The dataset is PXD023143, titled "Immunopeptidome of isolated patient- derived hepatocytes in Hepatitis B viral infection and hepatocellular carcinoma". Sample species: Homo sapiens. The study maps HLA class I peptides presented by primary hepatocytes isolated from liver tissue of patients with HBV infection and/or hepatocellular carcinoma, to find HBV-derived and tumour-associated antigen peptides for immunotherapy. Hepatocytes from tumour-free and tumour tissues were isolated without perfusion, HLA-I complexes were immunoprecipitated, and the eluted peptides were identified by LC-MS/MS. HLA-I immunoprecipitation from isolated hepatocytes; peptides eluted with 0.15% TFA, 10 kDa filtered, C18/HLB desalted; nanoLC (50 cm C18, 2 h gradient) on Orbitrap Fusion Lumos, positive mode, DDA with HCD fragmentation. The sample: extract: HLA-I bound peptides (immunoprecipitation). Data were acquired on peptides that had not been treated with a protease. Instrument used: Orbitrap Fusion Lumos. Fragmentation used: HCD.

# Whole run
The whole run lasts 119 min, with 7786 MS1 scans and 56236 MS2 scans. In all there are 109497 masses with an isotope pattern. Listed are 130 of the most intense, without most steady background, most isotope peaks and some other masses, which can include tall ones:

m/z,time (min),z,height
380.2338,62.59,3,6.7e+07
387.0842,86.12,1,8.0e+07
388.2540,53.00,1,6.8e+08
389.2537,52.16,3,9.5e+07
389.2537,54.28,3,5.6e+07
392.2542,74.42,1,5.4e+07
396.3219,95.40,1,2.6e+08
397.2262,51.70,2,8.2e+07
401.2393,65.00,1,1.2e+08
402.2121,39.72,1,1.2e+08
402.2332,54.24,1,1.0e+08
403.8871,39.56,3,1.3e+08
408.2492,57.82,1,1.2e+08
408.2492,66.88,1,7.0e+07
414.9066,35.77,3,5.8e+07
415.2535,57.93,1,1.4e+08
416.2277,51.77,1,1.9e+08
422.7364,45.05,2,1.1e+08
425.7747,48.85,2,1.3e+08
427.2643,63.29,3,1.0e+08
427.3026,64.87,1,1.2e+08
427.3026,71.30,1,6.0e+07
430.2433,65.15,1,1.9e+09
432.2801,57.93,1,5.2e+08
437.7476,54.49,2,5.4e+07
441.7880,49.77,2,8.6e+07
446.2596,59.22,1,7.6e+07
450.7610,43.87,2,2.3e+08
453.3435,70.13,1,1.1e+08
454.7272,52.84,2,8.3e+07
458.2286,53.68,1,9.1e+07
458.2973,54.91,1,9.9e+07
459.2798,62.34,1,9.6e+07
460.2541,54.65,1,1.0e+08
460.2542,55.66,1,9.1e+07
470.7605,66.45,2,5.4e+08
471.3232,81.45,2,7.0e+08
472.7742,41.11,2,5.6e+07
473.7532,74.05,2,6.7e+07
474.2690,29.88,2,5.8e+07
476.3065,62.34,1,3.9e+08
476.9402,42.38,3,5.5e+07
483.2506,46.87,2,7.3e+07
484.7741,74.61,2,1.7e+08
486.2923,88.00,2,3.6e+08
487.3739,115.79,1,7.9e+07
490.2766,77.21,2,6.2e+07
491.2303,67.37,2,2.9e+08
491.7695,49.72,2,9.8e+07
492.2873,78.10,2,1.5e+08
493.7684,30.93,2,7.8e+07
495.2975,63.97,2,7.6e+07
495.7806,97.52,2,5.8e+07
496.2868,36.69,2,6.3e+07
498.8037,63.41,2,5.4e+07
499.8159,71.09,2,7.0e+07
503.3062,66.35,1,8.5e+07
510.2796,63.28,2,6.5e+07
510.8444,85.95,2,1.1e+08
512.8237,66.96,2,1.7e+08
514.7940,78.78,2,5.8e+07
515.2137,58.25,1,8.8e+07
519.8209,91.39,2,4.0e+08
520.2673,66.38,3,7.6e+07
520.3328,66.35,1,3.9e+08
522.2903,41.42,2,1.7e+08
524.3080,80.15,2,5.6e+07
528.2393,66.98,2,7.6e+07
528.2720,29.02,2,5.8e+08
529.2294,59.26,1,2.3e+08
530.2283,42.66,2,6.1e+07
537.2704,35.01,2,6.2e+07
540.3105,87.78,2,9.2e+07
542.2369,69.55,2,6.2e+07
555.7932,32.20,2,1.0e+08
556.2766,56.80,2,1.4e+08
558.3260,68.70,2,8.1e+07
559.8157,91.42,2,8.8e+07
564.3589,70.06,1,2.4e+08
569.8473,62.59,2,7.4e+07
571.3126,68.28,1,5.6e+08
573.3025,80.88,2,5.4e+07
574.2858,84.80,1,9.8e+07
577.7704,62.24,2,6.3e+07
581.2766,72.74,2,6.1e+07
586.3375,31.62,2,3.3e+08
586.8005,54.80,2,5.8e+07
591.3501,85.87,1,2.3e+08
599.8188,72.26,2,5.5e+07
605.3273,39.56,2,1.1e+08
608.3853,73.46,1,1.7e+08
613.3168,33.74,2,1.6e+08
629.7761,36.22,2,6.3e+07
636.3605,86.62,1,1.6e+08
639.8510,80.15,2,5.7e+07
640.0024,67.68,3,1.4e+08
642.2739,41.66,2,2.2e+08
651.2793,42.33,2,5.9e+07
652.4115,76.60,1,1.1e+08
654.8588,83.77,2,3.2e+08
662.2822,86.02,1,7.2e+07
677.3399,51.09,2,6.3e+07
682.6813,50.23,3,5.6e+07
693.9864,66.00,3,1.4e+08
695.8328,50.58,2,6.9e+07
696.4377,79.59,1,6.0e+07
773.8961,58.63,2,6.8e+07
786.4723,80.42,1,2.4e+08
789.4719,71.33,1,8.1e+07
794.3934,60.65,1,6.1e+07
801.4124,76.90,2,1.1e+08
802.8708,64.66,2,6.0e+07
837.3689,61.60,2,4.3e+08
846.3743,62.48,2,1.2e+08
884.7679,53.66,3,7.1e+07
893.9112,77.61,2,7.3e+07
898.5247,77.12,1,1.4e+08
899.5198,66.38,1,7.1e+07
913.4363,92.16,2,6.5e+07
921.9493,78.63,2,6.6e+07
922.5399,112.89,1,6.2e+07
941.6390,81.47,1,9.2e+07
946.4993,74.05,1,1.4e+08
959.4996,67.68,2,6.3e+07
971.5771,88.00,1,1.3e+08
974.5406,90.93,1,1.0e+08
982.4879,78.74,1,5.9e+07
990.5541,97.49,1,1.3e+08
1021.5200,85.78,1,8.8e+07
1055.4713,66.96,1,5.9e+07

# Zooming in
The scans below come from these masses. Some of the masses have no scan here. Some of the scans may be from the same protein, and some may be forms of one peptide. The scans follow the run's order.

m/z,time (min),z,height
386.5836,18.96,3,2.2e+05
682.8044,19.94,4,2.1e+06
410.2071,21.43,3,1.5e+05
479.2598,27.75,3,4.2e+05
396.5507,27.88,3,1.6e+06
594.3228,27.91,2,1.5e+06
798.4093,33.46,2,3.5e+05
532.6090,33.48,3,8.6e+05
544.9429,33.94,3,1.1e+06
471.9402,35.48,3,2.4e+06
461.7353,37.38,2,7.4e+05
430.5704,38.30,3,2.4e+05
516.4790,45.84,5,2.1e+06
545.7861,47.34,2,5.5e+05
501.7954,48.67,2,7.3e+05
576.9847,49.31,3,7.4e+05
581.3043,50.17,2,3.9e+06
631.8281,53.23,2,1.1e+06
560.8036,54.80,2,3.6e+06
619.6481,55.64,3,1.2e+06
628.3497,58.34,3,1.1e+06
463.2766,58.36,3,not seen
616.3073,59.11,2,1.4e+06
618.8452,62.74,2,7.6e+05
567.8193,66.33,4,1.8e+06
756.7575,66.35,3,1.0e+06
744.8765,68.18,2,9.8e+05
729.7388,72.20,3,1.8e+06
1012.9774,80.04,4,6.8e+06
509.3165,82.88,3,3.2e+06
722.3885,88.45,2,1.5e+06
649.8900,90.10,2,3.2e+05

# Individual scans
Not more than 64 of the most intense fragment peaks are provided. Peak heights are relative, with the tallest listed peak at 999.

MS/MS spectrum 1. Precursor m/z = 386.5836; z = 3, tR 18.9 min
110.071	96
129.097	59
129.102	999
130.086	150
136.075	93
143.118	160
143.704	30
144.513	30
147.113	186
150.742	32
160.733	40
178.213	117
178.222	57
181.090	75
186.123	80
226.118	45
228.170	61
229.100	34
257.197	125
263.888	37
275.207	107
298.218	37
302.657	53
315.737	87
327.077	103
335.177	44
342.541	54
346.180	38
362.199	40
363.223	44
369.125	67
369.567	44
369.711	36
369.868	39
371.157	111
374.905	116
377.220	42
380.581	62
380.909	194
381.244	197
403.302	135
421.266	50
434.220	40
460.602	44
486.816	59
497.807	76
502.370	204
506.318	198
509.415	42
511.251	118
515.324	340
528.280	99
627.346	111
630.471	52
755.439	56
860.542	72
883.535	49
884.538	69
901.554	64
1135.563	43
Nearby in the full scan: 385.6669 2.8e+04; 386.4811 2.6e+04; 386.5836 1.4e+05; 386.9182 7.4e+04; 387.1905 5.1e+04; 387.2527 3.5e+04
Marked peaks: 147.113 -> y1 | 275.207 -> y2 | 403.302 -> y3 | 502.370 -> y4 | 630.471 -> y5 | 315.737 -> y5++ | 486.816 -> y8++ | 515.324 -> y9++ | 186.123 -> b2 | 528.280 -> b5 | 755.439 -> b7 | 883.535 -> b8 | 506.318 -> b9++ | 129.102 -> y1-H2O | 130.086 -> y1-NH3 | 257.197 -> y2-H2O | 421.266 -> y7-H2O++ | 511.251 -> b5-NH3 | 369.711 -> b7-NH3++ | 497.807 -> b9-NH3++ | 380.581 -> prec-H2O+++ | 380.909 -> prec-NH3+++ | 381.244 -> prec-NH3+++ M+1
First choice: KGLNDKVKKK (prob. 99%)

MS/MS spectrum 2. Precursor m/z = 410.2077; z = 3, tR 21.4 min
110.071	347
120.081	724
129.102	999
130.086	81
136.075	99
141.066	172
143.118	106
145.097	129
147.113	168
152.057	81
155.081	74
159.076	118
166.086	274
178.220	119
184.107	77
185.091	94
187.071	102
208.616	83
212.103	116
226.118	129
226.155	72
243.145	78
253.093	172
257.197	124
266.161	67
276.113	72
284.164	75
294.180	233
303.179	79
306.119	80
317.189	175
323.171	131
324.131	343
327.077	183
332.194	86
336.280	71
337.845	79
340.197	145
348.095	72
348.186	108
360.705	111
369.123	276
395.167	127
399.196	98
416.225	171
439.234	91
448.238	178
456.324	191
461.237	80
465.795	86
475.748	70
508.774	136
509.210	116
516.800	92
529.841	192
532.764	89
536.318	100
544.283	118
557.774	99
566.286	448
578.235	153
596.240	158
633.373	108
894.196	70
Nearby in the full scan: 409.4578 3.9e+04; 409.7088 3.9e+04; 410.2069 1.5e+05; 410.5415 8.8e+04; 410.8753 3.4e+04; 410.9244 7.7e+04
Marked peaks: 166.086 -> y1 | 294.180 -> y2 | 536.318 -> y4 | 633.373 -> y5 | 317.189 -> y5++ | 360.705 -> y6++ | 348.186 -> y9+++ | 187.071 -> b2 | 324.131 -> b3 | 395.167 -> b4 | 509.210 -> b5 | 596.240 -> b6 | 306.119 -> b3-H2O | 578.235 -> b6-H2O | 159.076 -> a2 | 340.197 -> internal PNK | 110.071 -> imm H | 120.081 -> imm F
First choice: ADHANSPNKKF (prob. 99%)

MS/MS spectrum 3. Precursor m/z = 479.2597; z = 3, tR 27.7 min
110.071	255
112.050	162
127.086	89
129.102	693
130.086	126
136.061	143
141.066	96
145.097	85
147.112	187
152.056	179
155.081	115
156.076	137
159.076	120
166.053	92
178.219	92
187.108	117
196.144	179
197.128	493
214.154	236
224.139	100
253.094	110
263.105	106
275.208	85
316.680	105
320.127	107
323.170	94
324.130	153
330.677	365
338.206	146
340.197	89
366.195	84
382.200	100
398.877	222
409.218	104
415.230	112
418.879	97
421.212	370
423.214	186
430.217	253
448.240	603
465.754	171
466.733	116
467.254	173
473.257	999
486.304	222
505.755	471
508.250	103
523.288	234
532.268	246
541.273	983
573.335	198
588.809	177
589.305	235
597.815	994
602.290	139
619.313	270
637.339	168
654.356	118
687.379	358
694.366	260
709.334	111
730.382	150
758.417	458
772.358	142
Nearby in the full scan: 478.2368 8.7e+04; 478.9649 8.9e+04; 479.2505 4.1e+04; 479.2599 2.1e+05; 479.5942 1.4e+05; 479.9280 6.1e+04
Marked peaks: 147.112 -> y1 | 275.208 -> y2 | 486.304 -> y4 | 573.335 -> y5 | 687.379 -> y6 | 758.417 -> y7 | 448.240 -> y8++ | 505.755 -> y9++ | 541.273 -> y10++ | 597.815 -> y11++ | 398.877 -> y11+++ | 654.356 -> y12++ | 129.102 -> y1-H2O | 130.086 -> y1-NH3 | 532.268 -> y10-H2O++ | 588.809 -> y11-H2O++ | 589.305 -> y11-NH3++ | 224.139 -> b2-H2O | 338.206 -> b3-NH3 | 523.288 -> b5-H2O | 330.677 -> b6-H2O++ | 366.195 -> b7-H2O++ | 423.214 -> b8-H2O++ | 466.733 -> b9-H2O++ | 214.154 -> a2 | 473.257 -> prec-H2O+++ | 253.094 -> internal DH | 324.130 -> internal ADH | 340.197 -> internal PNK | 110.071 -> imm H
First choice: QLLADHANSPNKK (prob. 99%)

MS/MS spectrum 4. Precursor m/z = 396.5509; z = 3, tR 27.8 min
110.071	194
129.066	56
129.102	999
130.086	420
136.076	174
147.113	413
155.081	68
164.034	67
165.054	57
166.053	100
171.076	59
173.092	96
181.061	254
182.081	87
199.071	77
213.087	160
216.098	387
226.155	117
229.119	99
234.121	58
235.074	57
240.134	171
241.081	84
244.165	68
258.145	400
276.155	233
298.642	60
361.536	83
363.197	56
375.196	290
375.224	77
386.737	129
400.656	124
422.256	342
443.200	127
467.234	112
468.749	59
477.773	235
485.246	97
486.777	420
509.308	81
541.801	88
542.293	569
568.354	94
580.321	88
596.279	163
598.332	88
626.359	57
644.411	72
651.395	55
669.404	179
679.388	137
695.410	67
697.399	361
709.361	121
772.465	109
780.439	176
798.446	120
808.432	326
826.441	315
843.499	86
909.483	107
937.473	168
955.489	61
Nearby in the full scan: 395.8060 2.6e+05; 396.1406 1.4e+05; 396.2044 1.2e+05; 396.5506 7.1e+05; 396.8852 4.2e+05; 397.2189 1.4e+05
Marked peaks: 147.113 -> y1 | 276.155 -> y2 | 375.224 -> y3 | 644.411 -> y5 | 772.465 -> y6 | 386.737 -> y6++ | 843.499 -> y7 | 422.256 -> y7++ | 486.777 -> y8++ | 216.098 -> b2 | 129.102 -> y1-H2O | 130.086 -> y1-NH3 | 258.145 -> y2-H2O | 477.773 -> y8-H2O++ | 541.801 -> y9-H2O++ | 542.293 -> y9-NH3++ | 199.071 -> b2-NH3 | 485.246 -> internal EAQR
First choice: SQEAQRIVEK (prob. 99%)

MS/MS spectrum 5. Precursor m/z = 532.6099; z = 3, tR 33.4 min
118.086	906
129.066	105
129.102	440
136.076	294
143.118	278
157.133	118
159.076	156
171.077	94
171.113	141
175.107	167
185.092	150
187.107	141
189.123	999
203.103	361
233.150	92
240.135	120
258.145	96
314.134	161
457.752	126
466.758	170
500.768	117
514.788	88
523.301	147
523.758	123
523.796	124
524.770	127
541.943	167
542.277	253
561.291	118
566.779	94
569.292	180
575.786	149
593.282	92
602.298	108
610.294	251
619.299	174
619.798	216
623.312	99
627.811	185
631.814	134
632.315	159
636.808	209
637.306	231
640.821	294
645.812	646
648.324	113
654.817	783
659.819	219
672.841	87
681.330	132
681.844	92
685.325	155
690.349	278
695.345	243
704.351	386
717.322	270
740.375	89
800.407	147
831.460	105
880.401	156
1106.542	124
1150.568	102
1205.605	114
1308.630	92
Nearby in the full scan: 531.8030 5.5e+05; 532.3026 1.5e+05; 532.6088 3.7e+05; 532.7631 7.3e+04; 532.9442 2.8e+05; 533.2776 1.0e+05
Marked peaks: 118.086 -> y1 | 189.123 -> y2 | 203.103 -> b2 | 561.291 -> b5 | 648.324 -> b6 | 1150.568 -> b11 | 575.786 -> b11++ | 619.299 -> b12++ | 1308.630 -> b13 | 654.817 -> b13++ | 704.351 -> b14++ | 171.113 -> y2-H2O | 185.092 -> b2-H2O | 314.134 -> b3-H2O | 566.779 -> b11-H2O++ | 610.294 -> b12-H2O++ | 645.812 -> b13-H2O++ | 695.345 -> b14-H2O++ | 175.107 -> a2 | 159.076 -> internal SA | 240.135 -> internal EK-H2O | 258.145 -> internal EK | 619.798 -> b12++ M+1
First choice: TTEKTSKDTSASAVAV (prob. 99%)

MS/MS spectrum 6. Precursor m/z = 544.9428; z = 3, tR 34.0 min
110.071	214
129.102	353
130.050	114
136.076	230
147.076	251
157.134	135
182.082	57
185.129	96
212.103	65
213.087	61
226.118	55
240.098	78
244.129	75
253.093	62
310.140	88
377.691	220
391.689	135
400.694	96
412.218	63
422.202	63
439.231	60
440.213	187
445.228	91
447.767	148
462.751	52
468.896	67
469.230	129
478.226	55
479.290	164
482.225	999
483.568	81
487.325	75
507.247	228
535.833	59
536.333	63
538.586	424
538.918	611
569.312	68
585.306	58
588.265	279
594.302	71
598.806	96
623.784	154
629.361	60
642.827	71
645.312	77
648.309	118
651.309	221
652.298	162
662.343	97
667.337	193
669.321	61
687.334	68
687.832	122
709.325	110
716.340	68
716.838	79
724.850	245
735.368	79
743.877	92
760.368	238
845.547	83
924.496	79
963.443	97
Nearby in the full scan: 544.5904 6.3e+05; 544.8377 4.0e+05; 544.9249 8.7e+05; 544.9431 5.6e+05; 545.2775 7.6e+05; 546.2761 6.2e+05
Marked peaks: 147.076 -> y1 | 310.140 -> y2 | 585.306 -> y4 | 924.496 -> y7 | 462.751 -> y7++ | 598.806 -> y10++ | 667.337 -> y11++ | 445.228 -> y11+++ | 724.850 -> y12++ | 483.568 -> y12+++ | 760.368 -> y13++ | 507.247 -> y13+++ | 185.129 -> b2 | 709.325 -> b7 | 662.343 -> b12++ | 743.877 -> b13++ | 130.050 -> y1-NH3 | 716.340 -> y12-NH3++ | 735.368 -> b13-NH3++ | 157.134 -> a2 | 439.231 -> internal KFY | 110.071 -> imm H | 136.076 -> imm Y | 716.838 -> y12-NH3++ M+1
First choice: LADHANSPNKKFYQ (prob. 99%)

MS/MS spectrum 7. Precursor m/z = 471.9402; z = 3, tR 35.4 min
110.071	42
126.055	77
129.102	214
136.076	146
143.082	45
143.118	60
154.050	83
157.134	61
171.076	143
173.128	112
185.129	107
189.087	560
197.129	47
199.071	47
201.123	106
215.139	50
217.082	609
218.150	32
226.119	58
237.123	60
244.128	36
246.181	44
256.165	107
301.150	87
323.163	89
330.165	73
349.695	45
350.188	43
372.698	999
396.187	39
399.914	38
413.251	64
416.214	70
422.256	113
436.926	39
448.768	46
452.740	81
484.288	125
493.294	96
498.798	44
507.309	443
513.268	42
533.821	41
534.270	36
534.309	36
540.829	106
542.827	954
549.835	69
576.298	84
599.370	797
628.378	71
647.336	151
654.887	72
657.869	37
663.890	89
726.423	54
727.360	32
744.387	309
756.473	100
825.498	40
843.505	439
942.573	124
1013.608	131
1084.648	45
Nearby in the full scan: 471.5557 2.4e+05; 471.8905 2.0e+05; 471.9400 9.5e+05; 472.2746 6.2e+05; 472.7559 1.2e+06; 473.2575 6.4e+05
Marked peaks: 246.181 -> y2 | 628.378 -> y5 | 756.473 -> y6 | 843.505 -> y7 | 422.256 -> y7++ | 942.573 -> y8 | 1013.608 -> y9 | 507.309 -> y9++ | 1084.648 -> y10 | 542.827 -> y10++ | 599.370 -> y11++ | 399.914 -> y11+++ | 663.890 -> y12++ | 217.082 -> b2 | 330.165 -> b3 | 825.498 -> y7-H2O | 413.251 -> y7-H2O++ | 498.798 -> y9-NH3++ | 533.821 -> y10-H2O++ | 534.309 -> y10-NH3++ | 654.887 -> y12-H2O++ | 199.071 -> b2-H2O | 189.087 -> a2 | 143.082 -> internal AA | 157.134 -> internal IA-CO | 185.129 -> internal IA | 256.165 -> internal IAA
First choice: SEIAAVSKRPEKV (prob. 99%)

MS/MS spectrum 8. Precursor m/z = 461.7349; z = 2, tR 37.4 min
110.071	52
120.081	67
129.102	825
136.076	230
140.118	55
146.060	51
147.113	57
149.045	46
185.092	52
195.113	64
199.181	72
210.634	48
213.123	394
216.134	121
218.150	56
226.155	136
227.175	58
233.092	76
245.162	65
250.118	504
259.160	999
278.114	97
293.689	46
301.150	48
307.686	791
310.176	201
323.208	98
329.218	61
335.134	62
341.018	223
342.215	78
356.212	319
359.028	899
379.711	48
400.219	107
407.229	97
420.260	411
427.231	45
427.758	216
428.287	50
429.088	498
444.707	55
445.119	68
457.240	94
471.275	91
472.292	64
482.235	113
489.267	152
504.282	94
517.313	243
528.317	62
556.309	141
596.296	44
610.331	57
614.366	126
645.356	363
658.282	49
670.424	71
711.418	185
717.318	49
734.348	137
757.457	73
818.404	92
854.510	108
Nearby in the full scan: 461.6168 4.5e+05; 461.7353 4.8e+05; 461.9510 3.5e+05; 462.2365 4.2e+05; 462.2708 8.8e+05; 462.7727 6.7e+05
Marked peaks: 489.267 -> y5 | 645.356 -> y7 | 278.114 -> b2 | 335.134 -> b3 | 734.348 -> b7 | 717.318 -> b7-NH3 | 250.118 -> a2 | 136.076 -> imm Y
First choice: NYGVKGDVA (prob. 90%)

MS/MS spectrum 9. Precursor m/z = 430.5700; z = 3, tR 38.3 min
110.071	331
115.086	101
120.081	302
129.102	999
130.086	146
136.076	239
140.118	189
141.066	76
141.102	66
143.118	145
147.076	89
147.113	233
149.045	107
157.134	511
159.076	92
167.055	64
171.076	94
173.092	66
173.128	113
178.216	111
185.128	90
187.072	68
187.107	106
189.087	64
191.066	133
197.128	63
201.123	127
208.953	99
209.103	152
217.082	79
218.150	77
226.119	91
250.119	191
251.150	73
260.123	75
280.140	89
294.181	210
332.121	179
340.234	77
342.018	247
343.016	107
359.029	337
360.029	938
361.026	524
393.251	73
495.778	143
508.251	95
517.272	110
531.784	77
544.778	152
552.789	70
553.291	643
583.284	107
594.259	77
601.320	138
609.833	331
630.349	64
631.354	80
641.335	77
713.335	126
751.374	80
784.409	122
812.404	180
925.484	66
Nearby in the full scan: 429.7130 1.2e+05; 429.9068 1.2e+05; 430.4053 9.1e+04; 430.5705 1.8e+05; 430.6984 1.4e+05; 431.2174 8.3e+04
Marked peaks: 147.113 -> y1 | 294.181 -> y2 | 393.251 -> y3 | 197.128 -> y3++ | 495.778 -> y8++ | 553.291 -> y9++ | 609.833 -> y10++ | 185.128 -> b2 | 641.335 -> b6 | 129.102 -> y1-H2O | 130.086 -> y1-NH3 | 544.778 -> y9-NH3++ | 601.320 -> y10-NH3++ | 157.134 -> a2 | 120.081 -> imm F
First choice: ALDRGQQQVFK (prob. 99%)

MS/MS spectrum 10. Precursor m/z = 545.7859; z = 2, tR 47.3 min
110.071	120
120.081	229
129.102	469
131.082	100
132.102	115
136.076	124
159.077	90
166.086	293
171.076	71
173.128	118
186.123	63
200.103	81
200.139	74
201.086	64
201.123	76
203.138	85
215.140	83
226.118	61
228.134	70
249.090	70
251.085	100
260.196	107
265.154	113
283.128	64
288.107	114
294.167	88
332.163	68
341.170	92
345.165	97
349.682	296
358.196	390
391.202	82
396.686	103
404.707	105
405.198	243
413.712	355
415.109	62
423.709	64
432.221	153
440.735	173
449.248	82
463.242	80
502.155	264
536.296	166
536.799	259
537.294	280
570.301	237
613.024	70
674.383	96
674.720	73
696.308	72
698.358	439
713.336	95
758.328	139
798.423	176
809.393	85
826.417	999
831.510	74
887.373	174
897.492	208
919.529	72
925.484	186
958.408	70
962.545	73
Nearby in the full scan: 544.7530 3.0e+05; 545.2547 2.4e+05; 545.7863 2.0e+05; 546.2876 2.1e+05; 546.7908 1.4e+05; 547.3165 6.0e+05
Marked peaks: 166.086 -> y1 | 265.154 -> y2 | 570.301 -> b5 | 698.358 -> b6 | 349.682 -> b6++ | 826.417 -> b7 | 413.712 -> b7++ | 925.484 -> b8 | 463.242 -> b8++ | 341.170 -> b6-NH3++ | 809.393 -> b7-NH3 | 404.707 -> b7-H2O++ | 405.198 -> b7-NH3++ | 201.123 -> a2 | 798.423 -> a7 | 897.492 -> a8 | 120.081 -> imm F
First choice: LDRGQQQVF (prob. 98%)

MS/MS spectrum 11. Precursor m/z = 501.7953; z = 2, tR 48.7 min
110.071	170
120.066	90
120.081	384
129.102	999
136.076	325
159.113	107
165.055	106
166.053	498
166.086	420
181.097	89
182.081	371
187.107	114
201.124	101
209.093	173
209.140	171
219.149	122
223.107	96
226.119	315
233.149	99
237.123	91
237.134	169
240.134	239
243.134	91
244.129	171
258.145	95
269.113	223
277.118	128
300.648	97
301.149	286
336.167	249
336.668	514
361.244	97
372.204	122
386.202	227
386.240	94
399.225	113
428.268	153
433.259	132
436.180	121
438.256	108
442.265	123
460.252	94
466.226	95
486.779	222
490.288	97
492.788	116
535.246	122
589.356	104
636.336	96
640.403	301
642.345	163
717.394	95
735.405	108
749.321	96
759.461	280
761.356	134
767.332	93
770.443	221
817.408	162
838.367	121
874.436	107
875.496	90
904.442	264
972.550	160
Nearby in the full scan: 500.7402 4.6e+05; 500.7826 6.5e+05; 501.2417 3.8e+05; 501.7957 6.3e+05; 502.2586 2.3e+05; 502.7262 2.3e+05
Marked peaks: 120.066 -> y1 | 233.149 -> y2 | 361.244 -> y3 | 490.288 -> y4 | 589.356 -> y5 | 759.461 -> y7 | 244.129 -> b2 | 301.149 -> b3 | 642.345 -> b6 | 770.443 -> b7 | 442.265 -> b8++ | 237.134 -> y4-NH3++ | 226.119 -> b2-H2O | 433.259 -> b8-H2O++ | 492.788 -> prec-H2O++ | 399.225 -> internal GLVE
First choice: DKGLVEKLT (prob. 99%)

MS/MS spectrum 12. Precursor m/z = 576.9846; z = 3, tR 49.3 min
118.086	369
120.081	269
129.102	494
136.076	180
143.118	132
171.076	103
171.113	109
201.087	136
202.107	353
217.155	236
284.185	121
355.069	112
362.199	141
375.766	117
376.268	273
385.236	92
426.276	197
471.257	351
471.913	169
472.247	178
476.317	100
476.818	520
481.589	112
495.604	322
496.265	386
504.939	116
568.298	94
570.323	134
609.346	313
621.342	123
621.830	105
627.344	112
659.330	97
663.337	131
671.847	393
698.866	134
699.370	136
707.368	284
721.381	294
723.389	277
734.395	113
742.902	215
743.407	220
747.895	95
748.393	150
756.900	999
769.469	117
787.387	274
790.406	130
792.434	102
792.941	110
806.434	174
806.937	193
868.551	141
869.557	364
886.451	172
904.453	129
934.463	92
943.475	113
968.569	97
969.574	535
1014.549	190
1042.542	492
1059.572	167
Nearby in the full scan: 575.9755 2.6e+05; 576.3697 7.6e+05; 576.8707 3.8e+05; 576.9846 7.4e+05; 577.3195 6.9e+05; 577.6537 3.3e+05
Marked peaks: 118.086 -> y1 | 217.155 -> y2 | 496.265 -> b4 | 609.346 -> b5 | 723.389 -> b6 | 362.199 -> b6++ | 886.451 -> b7 | 943.475 -> b8 | 1042.542 -> b9 | 671.847 -> b12++ | 721.381 -> b13++ | 756.900 -> b14++ | 806.434 -> b15++ | 663.337 -> b12-NH3++ | 747.895 -> b14-H2O++ | 748.393 -> b14-NH3++ | 1014.549 -> a9 | 136.076 -> imm Y | 806.937 -> b15++ M+1
First choice: TRTHINYGVKGDVAVV (prob. 99%)

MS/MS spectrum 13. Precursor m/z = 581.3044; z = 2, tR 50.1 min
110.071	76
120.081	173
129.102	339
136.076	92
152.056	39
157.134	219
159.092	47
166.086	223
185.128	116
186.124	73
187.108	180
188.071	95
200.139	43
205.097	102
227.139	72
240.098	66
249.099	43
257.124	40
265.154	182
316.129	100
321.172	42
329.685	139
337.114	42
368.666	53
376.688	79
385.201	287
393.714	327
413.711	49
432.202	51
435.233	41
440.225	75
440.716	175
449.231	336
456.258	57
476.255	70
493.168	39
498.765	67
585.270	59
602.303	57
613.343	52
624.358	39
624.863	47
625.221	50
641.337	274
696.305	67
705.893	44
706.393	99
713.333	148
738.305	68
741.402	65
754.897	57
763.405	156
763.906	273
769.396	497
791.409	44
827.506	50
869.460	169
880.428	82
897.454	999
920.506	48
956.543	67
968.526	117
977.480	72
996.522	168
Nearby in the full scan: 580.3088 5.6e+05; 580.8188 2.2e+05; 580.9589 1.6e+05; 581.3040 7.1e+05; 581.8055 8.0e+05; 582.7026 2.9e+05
Relative to scan 10, the neutral mass is about 71.04 Da heavier. Recurring here: scan 10's y1 and y2. Moved by the same mass, divided by the ion's charge: that scan's b5 to 641.337 (b6 here), b6 to 769.396 (b7 here), b6++ to 385.201 (b7++ here), b7 to 897.454 (b8 here), b7++ to 449.231 (b8++ here).
Marked peaks: 166.086 -> y1 | 265.154 -> y2 | 977.480 -> y8 | 185.128 -> b2 | 456.258 -> b4 | 641.337 -> b6 | 321.172 -> b6++ | 769.396 -> b7 | 385.201 -> b7++ | 897.454 -> b8 | 449.231 -> b8++ | 996.522 -> b9 | 498.765 -> b9++ | 376.688 -> b7-NH3++ | 880.428 -> b8-NH3 | 440.225 -> b8-H2O++ | 440.716 -> b8-NH3++ | 157.134 -> a2 | 613.343 -> a6 | 741.402 -> a7 | 869.460 -> a8 | 968.526 -> a9 | 257.124 -> internal QQ | 120.081 -> imm F
First choice: ALDRGQQQVF (prob. 99%)

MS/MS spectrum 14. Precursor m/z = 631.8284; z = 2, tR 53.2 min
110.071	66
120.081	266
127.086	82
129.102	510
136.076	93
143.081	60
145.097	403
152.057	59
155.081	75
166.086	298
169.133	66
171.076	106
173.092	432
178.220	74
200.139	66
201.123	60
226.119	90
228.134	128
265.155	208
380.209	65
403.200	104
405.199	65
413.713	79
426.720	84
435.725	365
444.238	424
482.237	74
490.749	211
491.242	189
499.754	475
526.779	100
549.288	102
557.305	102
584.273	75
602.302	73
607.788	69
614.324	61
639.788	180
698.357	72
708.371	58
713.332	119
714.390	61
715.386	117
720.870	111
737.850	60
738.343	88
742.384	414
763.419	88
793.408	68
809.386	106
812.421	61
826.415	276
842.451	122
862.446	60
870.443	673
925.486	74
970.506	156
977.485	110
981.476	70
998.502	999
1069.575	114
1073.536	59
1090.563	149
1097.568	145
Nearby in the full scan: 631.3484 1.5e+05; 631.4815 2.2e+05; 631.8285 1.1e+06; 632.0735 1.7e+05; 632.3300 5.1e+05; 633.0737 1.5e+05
Relative to scan 13, the neutral mass is about 101.05 Da heavier. Recurring here: that scan's y1, y2 and y8. Shifted by that mass, divided by the ion's charge: scan 13's b4 to 557.305 (b5 here), b6 to 742.384 (b7 here), b7 to 870.443 (b8 here), b7++ to 435.725 (b8++ here), b8 to 998.502 (b9 here).
Marked peaks: 166.086 -> y1 | 265.155 -> y2 | 862.446 -> y7 | 977.485 -> y8 | 1090.563 -> y9 | 173.092 -> b2 | 557.305 -> b5 | 614.324 -> b6 | 742.384 -> b7 | 870.443 -> b8 | 435.725 -> b8++ | 998.502 -> b9 | 499.754 -> b9++ | 1097.568 -> b10 | 549.288 -> b10++ | 1073.536 -> y9-NH3 | 155.081 -> b2-H2O | 426.720 -> b8-H2O++ | 981.476 -> b9-NH3 | 490.749 -> b9-H2O++ | 491.242 -> b9-NH3++ | 145.097 -> a2 | 714.390 -> a7 | 842.451 -> a8 | 970.506 -> a9 | 1069.575 -> a10 | 200.139 -> internal QV-CO | 228.134 -> internal QV | 120.081 -> imm F
First choice: TALDRGQQQVF (prob. 99%)

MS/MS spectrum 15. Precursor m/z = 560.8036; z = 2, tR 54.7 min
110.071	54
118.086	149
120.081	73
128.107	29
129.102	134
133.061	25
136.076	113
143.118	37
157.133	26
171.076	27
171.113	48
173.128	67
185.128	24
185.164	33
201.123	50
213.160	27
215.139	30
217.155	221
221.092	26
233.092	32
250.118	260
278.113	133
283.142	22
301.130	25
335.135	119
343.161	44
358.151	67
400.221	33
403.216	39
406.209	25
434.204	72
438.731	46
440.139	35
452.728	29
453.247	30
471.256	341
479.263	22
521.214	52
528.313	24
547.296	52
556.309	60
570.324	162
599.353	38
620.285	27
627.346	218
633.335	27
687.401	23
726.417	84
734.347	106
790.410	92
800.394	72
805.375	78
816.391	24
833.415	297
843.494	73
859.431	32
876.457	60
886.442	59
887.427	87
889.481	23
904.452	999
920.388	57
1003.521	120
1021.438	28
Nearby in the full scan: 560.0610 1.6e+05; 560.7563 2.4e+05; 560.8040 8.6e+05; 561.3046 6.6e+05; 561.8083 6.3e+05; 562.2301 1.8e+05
Against scan 8, this peptide measures about 198.14 Da heavier. Recurring here: scan 8's b2, b3 and b7. Moved by the same mass: scan 8's y5 to 687.401 (y7 here), y7 to 843.494 (y9 here).
Marked peaks: 118.086 -> y1 | 217.155 -> y2 | 687.401 -> y7 | 843.494 -> y9 | 278.113 -> b2 | 335.135 -> b3 | 434.204 -> b4 | 734.347 -> b7 | 833.415 -> b8 | 904.452 -> b9 | 452.728 -> b9++ | 1003.521 -> b10 | 816.391 -> b8-NH3 | 886.442 -> b9-H2O | 887.427 -> b9-NH3 | 250.118 -> a2 | 406.209 -> a4 | 876.457 -> a9 | 143.118 -> internal VA-CO | 171.113 -> internal VA | 221.092 -> internal YG | 343.161 -> internal GDVA | 400.221 -> internal VKGD | 136.076 -> imm Y
First choice: NYGVKGDVAVV (prob. 99%)

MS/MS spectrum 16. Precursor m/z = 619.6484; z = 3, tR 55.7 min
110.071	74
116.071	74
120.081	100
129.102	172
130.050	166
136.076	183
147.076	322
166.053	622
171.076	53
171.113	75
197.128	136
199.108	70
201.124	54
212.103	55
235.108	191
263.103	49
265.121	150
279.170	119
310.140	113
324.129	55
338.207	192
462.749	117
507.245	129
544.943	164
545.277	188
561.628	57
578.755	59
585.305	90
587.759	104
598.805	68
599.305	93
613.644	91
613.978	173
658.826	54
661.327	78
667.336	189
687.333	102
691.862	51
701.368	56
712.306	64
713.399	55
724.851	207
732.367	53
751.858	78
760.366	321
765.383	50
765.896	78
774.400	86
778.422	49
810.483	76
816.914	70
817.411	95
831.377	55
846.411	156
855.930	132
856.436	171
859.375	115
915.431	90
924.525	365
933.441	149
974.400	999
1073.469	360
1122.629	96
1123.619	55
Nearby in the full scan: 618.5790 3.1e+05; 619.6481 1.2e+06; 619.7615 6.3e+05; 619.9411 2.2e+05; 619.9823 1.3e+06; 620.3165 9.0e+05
Compared with scan 6, the neutral mass is about 224.12 Da heavier. Recurring here: that scan's y1, y2, y4, y7++, y10++, y11++, y12++ and y13++. Moved by the same mass, divided by the ion's charge: that scan's b7 to 933.441 (b9 here), b12++ to 774.400 (b14++ here), b13++ to 855.930 (b15++ here).
Marked peaks: 147.076 -> y1 | 310.140 -> y2 | 585.305 -> y4 | 713.399 -> y5 | 462.749 -> y7++ | 598.805 -> y10++ | 667.336 -> y11++ | 724.851 -> y12++ | 760.366 -> y13++ | 816.914 -> y14++ | 544.943 -> y14+++ | 338.207 -> b3 | 661.327 -> b6 | 732.367 -> b7 | 846.411 -> b8 | 933.441 -> b9 | 774.400 -> b14++ | 855.930 -> b15++ | 130.050 -> y1-NH3 | 658.826 -> y11-NH3++ | 751.858 -> y13-NH3++ | 507.245 -> b5-NH3 | 915.431 -> b9-H2O | 691.862 -> b13-H2O++ | 197.128 -> a2 | 613.644 -> prec-H2O+++ | 212.103 -> internal PN | 324.129 -> internal ADH | 778.422 -> internal PNKKFY | 110.071 -> imm H | 120.081 -> imm F | 136.076 -> imm Y | 545.277 -> y14+++ M+1 | 599.305 -> y10++ M+1 | 613.978 -> prec-H2O+++ M+1 | 817.411 -> y14++ M+1 | 856.436 -> b15++ M+1
First choice: [Gln->pyro-Glu]-QLLADHANSPNKKFYQ (prob. 99%)

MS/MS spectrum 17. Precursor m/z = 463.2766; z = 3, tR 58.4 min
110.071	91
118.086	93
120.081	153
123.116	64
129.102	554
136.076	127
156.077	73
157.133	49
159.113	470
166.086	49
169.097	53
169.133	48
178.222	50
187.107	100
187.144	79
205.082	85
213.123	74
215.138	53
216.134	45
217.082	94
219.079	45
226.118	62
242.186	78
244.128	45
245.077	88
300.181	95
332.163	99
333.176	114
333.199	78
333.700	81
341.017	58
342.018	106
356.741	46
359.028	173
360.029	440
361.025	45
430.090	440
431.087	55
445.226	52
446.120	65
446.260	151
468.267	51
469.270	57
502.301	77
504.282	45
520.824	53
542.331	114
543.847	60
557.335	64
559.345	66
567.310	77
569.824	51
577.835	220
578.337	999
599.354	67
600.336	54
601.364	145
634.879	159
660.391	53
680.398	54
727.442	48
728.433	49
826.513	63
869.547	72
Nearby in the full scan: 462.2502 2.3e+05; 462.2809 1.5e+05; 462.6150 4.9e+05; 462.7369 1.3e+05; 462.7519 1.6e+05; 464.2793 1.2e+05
Marked peaks: 205.082 -> y2 | 333.176 -> y3 | 446.260 -> y4 | 559.345 -> y5 | 660.391 -> y6 | 543.847 -> y10++ | 601.364 -> y11++ | 187.107 -> b2 | 244.128 -> b5++ | 600.336 -> b6 | 728.433 -> b7 | 169.097 -> b2-H2O | 159.113 -> a2
First choice: SVDKGLKTILKDA (prob. 99%)

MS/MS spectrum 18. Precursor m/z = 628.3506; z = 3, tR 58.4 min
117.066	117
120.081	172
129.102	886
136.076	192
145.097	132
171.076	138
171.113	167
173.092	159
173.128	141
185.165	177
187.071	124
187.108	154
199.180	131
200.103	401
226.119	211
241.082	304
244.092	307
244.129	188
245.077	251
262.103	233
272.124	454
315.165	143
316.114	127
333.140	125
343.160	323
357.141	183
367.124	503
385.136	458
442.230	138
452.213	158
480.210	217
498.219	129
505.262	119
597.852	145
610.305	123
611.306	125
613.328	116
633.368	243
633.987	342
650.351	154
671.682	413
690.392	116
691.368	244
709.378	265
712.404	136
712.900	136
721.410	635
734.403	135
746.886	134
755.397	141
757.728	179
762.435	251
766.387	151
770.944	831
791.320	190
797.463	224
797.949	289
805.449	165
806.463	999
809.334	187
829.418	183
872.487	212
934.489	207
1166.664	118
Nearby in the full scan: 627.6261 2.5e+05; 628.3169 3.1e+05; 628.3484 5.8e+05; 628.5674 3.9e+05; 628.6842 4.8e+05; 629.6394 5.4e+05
Marked peaks: 872.487 -> y8 | 721.410 -> y13++ | 770.944 -> y14++ | 806.463 -> y15++ | 272.124 -> b3 | 343.160 -> b4 | 442.230 -> b5 | 712.404 -> y13-H2O++ | 712.900 -> y13-NH3++ | 762.435 -> y14-NH3++ | 797.463 -> y15-H2O++ | 797.949 -> y15-NH3++ | 244.129 -> a3 | 315.165 -> a4
First choice: GDVAVVRINSPNSKVNTL (prob. 60%)

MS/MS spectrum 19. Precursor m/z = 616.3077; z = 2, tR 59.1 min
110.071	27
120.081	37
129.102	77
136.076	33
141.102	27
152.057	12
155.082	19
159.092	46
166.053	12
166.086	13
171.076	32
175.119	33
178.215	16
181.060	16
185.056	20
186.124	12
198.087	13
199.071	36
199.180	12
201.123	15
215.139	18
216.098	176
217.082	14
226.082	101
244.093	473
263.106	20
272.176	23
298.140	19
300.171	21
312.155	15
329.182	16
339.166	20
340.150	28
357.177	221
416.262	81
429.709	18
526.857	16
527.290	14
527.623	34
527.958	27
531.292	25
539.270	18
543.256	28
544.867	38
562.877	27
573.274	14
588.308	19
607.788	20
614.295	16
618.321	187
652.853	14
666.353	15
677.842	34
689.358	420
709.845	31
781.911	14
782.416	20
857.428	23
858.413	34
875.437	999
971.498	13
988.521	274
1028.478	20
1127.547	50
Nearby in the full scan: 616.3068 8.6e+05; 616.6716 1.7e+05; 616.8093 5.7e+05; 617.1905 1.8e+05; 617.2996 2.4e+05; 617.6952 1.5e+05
Marked peaks: 175.119 -> y1 | 416.262 -> y3 | 531.292 -> y4 | 618.321 -> y5 | 689.358 -> y6 | 875.437 -> y7 | 988.521 -> y8 | 244.093 -> b2 | 357.177 -> b3 | 543.256 -> b4 | 614.295 -> b5 | 857.428 -> y7-H2O | 858.413 -> y7-NH3 | 429.709 -> y7-NH3++ | 971.498 -> y8-NH3 | 226.082 -> b2-H2O | 339.166 -> b3-H2O | 340.150 -> b3-NH3 | 216.098 -> a2 | 329.182 -> a3 | 607.788 -> prec-NH3++ | 272.176 -> internal IW-CO | 300.171 -> internal IW | 159.092 -> imm W
First choice: NEIWASDQIR (prob. 99%)

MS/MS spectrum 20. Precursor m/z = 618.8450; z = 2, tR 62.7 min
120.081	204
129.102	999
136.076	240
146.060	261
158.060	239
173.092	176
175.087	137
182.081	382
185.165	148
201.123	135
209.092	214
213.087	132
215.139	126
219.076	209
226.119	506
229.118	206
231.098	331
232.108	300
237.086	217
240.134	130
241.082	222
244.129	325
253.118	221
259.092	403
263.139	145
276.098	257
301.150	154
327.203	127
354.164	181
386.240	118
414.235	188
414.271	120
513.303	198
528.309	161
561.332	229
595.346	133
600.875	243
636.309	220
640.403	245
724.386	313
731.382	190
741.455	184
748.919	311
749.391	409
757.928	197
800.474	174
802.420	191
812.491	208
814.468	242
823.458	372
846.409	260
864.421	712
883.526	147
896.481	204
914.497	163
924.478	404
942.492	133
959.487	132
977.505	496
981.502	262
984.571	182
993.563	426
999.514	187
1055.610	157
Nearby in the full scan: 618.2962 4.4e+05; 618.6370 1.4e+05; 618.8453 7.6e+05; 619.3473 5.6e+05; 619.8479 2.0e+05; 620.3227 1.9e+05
Relative to scan 11, the neutral mass is about 234.10 Da heavier. The peaks in common include scan 11's b2 and b3. Moved by the same mass: that scan's y1 to 354.164 (y3 here), y3 to 595.346 (y5 here), y4 to 724.386 (y6 here), y5 to 823.458 (y7 here), y7 to 993.563 (y9 here).
Marked peaks: 182.081 -> y1 | 253.118 -> y2 | 354.164 -> y3 | 595.346 -> y5 | 724.386 -> y6 | 823.458 -> y7 | 993.563 -> y9 | 561.332 -> y10++ | 244.129 -> b2 | 301.150 -> b3 | 414.235 -> b4 | 513.303 -> b5 | 883.526 -> b8 | 984.571 -> b9 | 1055.610 -> b10 | 528.309 -> b10++ | 226.119 -> b2-H2O | 386.240 -> a4 | 414.271 -> internal KLTA | 136.076 -> imm Y
First choice: DKGLVEKLTAY (prob. 99%)

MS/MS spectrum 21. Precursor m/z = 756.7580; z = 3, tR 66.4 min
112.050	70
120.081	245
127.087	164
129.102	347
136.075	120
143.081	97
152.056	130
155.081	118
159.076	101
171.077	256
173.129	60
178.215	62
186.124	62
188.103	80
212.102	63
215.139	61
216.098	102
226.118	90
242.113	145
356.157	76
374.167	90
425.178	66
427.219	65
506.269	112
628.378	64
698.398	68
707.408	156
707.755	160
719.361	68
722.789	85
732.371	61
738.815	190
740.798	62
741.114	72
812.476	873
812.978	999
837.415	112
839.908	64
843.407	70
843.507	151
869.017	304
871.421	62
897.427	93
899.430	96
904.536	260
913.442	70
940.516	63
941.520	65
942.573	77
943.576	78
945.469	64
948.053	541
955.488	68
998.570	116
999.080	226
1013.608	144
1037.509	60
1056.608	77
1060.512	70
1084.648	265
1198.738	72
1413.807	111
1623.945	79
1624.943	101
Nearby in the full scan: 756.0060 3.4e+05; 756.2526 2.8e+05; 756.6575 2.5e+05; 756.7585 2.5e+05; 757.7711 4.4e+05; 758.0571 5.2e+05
Relative to scan 7, this peptide measures about 854.45 Da heavier. Shared peaks include that scan's y5, y7, y8, y9 and y10.
Marked peaks: 628.378 -> y5 | 843.507 -> y7 | 942.573 -> y8 | 1013.608 -> y9 | 1084.648 -> y10 | 1413.807 -> y13 | 707.408 -> y13++ | 1623.945 -> y15 | 812.476 -> y15++ | 869.017 -> y16++ | 904.536 -> y17++ | 948.053 -> y18++ | 998.570 -> y19++ | 159.076 -> b2 | 374.167 -> b4 | 698.398 -> y13-H2O++ | 356.157 -> b4-H2O | 427.219 -> internal PISE | 812.978 -> y15++ M+1 | 943.576 -> y8 M+1 | 999.080 -> y19++ M+1 | 1624.943 -> y15 M+1
First choice: ASNTSALPISEIAAVSKRPEKV (prob. 99%)

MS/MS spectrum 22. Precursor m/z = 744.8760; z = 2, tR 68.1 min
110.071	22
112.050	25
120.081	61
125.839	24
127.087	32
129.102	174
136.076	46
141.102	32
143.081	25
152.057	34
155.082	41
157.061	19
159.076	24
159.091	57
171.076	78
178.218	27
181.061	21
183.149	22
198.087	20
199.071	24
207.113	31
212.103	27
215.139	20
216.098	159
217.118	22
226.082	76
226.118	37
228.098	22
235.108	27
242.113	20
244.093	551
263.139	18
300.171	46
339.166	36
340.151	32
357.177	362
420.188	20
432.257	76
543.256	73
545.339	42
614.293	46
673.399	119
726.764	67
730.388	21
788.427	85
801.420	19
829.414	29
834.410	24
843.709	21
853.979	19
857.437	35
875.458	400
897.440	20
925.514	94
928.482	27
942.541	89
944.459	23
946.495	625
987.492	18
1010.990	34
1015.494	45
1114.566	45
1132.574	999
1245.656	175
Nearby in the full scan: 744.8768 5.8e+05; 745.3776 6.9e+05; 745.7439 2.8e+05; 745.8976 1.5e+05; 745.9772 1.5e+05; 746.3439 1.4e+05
Compared with scan 19, the neutral mass is about 257.14 Da heavier. The peaks in common include that scan's b2, b3, b4 and b5. Shifted by that mass: that scan's y1 to 432.257 (y4 here), y3 to 673.399 (y6 here), y4 to 788.427 (y7 here), y5 to 875.458 (y8 here), y6 to 946.495 (y9 here).
Marked peaks: 432.257 -> y4 | 545.339 -> y5 | 673.399 -> y6 | 788.427 -> y7 | 875.458 -> y8 | 946.495 -> y9 | 1132.574 -> y10 | 1245.656 -> y11 | 244.093 -> b2 | 357.177 -> b3 | 543.256 -> b4 | 614.293 -> b5 | 928.482 -> y9-H2O | 1114.566 -> y10-H2O | 226.082 -> b2-H2O | 339.166 -> b3-H2O | 340.151 -> b3-NH3 | 216.098 -> a2 | 159.076 -> internal AS | 300.171 -> internal IW | 159.091 -> imm W
First choice: NEIWASDQIRSAV (prob. 99%)

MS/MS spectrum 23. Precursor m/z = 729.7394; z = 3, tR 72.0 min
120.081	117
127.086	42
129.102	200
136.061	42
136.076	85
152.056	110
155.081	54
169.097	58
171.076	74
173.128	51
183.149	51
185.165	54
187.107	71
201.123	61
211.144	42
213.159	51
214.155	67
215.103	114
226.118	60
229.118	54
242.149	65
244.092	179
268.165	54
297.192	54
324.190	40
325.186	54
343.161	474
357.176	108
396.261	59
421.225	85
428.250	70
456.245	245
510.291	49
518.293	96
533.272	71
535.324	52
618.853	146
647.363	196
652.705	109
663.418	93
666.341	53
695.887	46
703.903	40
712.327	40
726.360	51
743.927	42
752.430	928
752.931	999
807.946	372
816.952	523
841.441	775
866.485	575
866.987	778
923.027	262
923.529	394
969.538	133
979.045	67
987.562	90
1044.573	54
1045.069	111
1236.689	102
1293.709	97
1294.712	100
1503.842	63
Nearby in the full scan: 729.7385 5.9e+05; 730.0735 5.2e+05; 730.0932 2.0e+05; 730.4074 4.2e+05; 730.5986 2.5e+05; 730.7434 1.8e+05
Marked peaks: 518.293 -> y4 | 841.441 -> y7 | 421.225 -> y7++ | 969.538 -> y8 | 1236.689 -> y11 | 618.853 -> y11++ | 1293.709 -> y12 | 647.363 -> y12++ | 703.903 -> y13++ | 1503.842 -> y14 | 752.430 -> y14++ | 816.952 -> y15++ | 866.485 -> y16++ | 923.027 -> y17++ | 1044.573 -> y19++ | 215.103 -> b2 | 343.161 -> b3 | 456.245 -> b4 | 807.946 -> y15-H2O++ | 666.341 -> b6-H2O | 187.107 -> a2 | 428.250 -> a4 | 127.086 -> internal GP-CO | 155.081 -> internal GP | 183.149 -> internal PL-CO | 185.165 -> internal LV-CO | 201.123 -> internal VE-CO | 211.144 -> internal PL | 213.159 -> internal LV | 214.155 -> internal QL-CO | 229.118 -> internal VE | 242.149 -> internal QL | 244.092 -> internal DQ | 268.165 -> internal PLG | 325.186 -> internal LGPG | 357.176 -> internal DQL | 396.261 -> internal PGLK | 535.324 -> internal PLGPGL | 752.931 -> y14++ M+1 | 866.987 -> y16++ M+1 | 923.529 -> y17++ M+1 | 1045.069 -> y19++ M+1 | 1294.712 -> y12 M+1
First choice: VDQLVEPLGPGLKPPEERTI (prob. 99%)

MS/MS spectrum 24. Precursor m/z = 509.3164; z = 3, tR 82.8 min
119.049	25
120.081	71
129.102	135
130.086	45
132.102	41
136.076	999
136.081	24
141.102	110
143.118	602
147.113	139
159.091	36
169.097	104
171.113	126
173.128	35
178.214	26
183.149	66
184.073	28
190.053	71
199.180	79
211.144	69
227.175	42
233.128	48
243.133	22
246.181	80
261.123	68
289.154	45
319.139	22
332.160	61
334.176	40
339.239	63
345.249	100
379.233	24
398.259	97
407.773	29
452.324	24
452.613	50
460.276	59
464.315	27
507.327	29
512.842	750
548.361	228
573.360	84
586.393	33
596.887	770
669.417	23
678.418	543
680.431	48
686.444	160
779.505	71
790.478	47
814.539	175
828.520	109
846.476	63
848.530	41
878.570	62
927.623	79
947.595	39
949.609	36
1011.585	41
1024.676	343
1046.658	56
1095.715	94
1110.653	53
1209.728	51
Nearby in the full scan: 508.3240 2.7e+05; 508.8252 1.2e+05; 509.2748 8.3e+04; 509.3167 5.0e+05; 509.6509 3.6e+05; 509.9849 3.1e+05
Marked peaks: 147.113 -> y1 | 246.181 -> y2 | 345.249 -> y3 | 173.128 -> y3++ | 460.276 -> y4 | 573.360 -> y5 | 686.444 -> y6 | 814.539 -> y7 | 407.773 -> y7++ | 927.623 -> y8 | 464.315 -> y8++ | 1024.676 -> y9 | 512.842 -> y9++ | 1095.715 -> y10 | 548.361 -> y10++ | 596.887 -> y11++ | 398.259 -> y11+++ | 678.418 -> y12++ | 452.613 -> y12+++ | 171.113 -> b2 | 334.176 -> b3 | 129.102 -> y1-H2O | 130.086 -> y1-NH3 | 669.417 -> y6-NH3 | 143.118 -> a2 | 141.102 -> internal PA-CO | 169.097 -> internal PA | 183.149 -> internal PL-CO | 199.180 -> internal II-CO | 211.144 -> internal PL | 227.175 -> internal II | 233.128 -> internal YP-CO | 261.123 -> internal YP | 332.160 -> internal YPA | 339.239 -> internal PLK | 379.233 -> internal PAPL | 452.324 -> internal PLKI | 507.327 -> internal PAPLK | 680.431 -> internal PLKIID | 136.076 -> imm Y
First choice: GLYPAPLKIIDVVK (prob. 99%)

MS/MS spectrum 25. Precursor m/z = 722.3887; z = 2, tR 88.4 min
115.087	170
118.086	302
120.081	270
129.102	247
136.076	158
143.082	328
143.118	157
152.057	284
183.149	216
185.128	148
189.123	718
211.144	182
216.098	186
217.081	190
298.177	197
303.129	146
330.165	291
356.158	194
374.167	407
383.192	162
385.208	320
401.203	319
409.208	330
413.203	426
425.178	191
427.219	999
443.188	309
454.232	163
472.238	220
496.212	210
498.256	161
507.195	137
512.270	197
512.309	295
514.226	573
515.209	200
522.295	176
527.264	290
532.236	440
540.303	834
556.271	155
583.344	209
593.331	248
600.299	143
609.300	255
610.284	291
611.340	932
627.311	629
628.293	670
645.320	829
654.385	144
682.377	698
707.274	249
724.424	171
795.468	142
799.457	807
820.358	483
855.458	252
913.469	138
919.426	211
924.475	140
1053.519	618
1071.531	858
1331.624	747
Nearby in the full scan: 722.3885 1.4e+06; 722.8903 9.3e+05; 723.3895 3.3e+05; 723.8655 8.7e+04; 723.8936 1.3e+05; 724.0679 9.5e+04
Against scan 21, the neutral mass is about 824.49 Da lighter. Shared peaks include that scan's b4. Shifted by that mass: scan 21's y8 to 118.086 (y1 here), y9 to 189.123 (y2 here), y15 to 799.457 (y8 here).
Marked peaks: 118.086 -> y1 | 189.123 -> y2 | 799.457 -> y8 | 374.167 -> b4 | 532.236 -> b6 | 645.320 -> b7 | 855.458 -> b9 | 1071.531 -> b11 | 356.158 -> b4-H2O | 443.188 -> b5-H2O | 514.226 -> b6-H2O | 515.209 -> b6-NH3 | 627.311 -> b7-H2O | 628.293 -> b7-NH3 | 924.475 -> b10-H2O | 1053.519 -> b11-H2O | 298.177 -> internal PIS | 303.129 -> internal SNT | 330.165 -> internal ISE | 385.208 -> internal EIAA | 401.203 -> internal SEIA | 427.219 -> internal PISE | 540.303 -> internal PISEI | 611.340 -> internal PISEIA
First choice: ASNTSALPISEIAAV (prob. 99%)

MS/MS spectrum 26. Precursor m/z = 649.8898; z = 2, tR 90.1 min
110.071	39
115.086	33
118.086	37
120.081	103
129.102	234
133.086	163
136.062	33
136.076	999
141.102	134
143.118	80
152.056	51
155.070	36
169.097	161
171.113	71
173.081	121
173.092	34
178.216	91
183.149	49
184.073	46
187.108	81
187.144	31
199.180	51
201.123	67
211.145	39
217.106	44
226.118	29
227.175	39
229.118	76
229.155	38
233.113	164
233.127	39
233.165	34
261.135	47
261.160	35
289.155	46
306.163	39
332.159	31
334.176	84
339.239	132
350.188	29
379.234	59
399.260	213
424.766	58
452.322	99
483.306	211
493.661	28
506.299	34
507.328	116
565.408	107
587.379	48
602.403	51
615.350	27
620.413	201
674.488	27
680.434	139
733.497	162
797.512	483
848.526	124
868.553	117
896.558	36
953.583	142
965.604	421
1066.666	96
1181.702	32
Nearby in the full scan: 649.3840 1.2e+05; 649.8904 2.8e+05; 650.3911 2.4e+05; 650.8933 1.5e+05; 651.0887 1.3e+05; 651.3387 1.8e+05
Against scan 24, this peptide measures about 227.16 Da lighter. Shared peaks include that scan's b2 and b3. Moved by the same mass, divided by the ion's charge: that scan's y3 to 118.086 (y1 here), y4 to 233.113 (y2 here), y7 to 587.379 (y5 here), y9 to 797.512 (y7 here), y9++ to 399.260 (y7++ here).
Marked peaks: 118.086 -> y1 | 233.113 -> y2 | 587.379 -> y5 | 797.512 -> y7 | 399.260 -> y7++ | 868.553 -> y8 | 965.604 -> y9 | 483.306 -> y9++ | 171.113 -> b2 | 334.176 -> b3 | 953.583 -> b9 | 1066.666 -> b10 | 1181.702 -> b11 | 143.118 -> a2 | 141.102 -> internal PA-CO | 169.097 -> internal PA | 183.149 -> internal PL-CO | 199.180 -> internal II-CO | 201.123 -> internal ID-CO | 211.145 -> internal PL | 227.175 -> internal II | 229.118 -> internal ID | 332.159 -> internal YPA | 339.239 -> internal PLK | 379.234 -> internal PAPL | 452.322 -> internal PLKI | 507.328 -> internal PAPLK | 565.408 -> internal PLKII | 620.413 -> internal PAPLKI | 680.434 -> internal PLKIID | 136.076 -> imm Y
First choice: GLYPAPLKIIDV (prob. 99%)

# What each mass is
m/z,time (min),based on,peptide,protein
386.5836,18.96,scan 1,KGLNDKVKKK,HADHA
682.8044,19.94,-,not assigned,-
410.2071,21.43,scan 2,ADHANSPNKKF,HADHA
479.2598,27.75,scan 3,QLLADHANSPNKK,HADHA
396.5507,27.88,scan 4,SQEAQRIVEK,HADHA
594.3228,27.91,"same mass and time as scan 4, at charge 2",SQEAQRIVEK,HADHA
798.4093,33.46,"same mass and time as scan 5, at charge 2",TTEKTSKDTSASAVAV,HADHA
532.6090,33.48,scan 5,TTEKTSKDTSASAVAV,HADHA
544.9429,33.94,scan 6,LADHANSPNKKFYQ,HADHA
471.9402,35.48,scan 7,SEIAAVSKRPEKV,HADHA
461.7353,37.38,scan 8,NYGVKGDVA,HADHA
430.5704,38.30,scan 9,ALDRGQQQVFK,HADHA
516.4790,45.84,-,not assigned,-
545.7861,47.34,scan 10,LDRGQQQVF,HADHA
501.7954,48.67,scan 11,DKGLVEKLT,HADHA
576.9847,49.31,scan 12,TRTHINYGVKGDVAVV,HADHA
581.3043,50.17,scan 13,ALDRGQQQVF,HADHA
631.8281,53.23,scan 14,TALDRGQQQVF,HADHA
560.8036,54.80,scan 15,NYGVKGDVAVV,HADHA
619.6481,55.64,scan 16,[Gln->pyro-Glu]-QLLADHANSPNKKFYQ,HADHA
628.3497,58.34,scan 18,GDVAVVRINSPNSKVNTL (uncertain),"HADHA, if the peptide is right"
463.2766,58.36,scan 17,SVDKGLKTILKDA,HADHA
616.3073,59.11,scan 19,NEIWASDQIR,HADHA
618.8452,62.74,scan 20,DKGLVEKLTAY,HADHA
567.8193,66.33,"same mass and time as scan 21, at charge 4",ASNTSALPISEIAAVSKRPEKV,HADHA
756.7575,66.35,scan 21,ASNTSALPISEIAAVSKRPEKV,HADHA
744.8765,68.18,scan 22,NEIWASDQIRSAV,HADHA
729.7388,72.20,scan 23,VDQLVEPLGPGLKPPEERTI,HADHA
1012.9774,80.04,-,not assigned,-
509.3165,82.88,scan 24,GLYPAPLKIIDVVK,HADHA
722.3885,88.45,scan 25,ASNTSALPISEIAAV,HADHA
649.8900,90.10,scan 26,GLYPAPLKIIDV,HADHA

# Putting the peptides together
- Scans 1, 2, 3, 4, 5, 6, 7, 8, 9, 10, 11, 12, 13, 14, 15, 16, 17, 19, 20, 21, 22, 23, 24, 25 and 26: 25 peptides of Trifunctional enzyme subunit alpha, mitochondrial (HADHA, P40939). These scans cover residues 37-52, 77-89, 120-129, 218-237, 261-271, 296-309, 380-392, 395-415, 473-494, 513-528 and 748-763 of its 763 residues. Scan 18 may belong here too.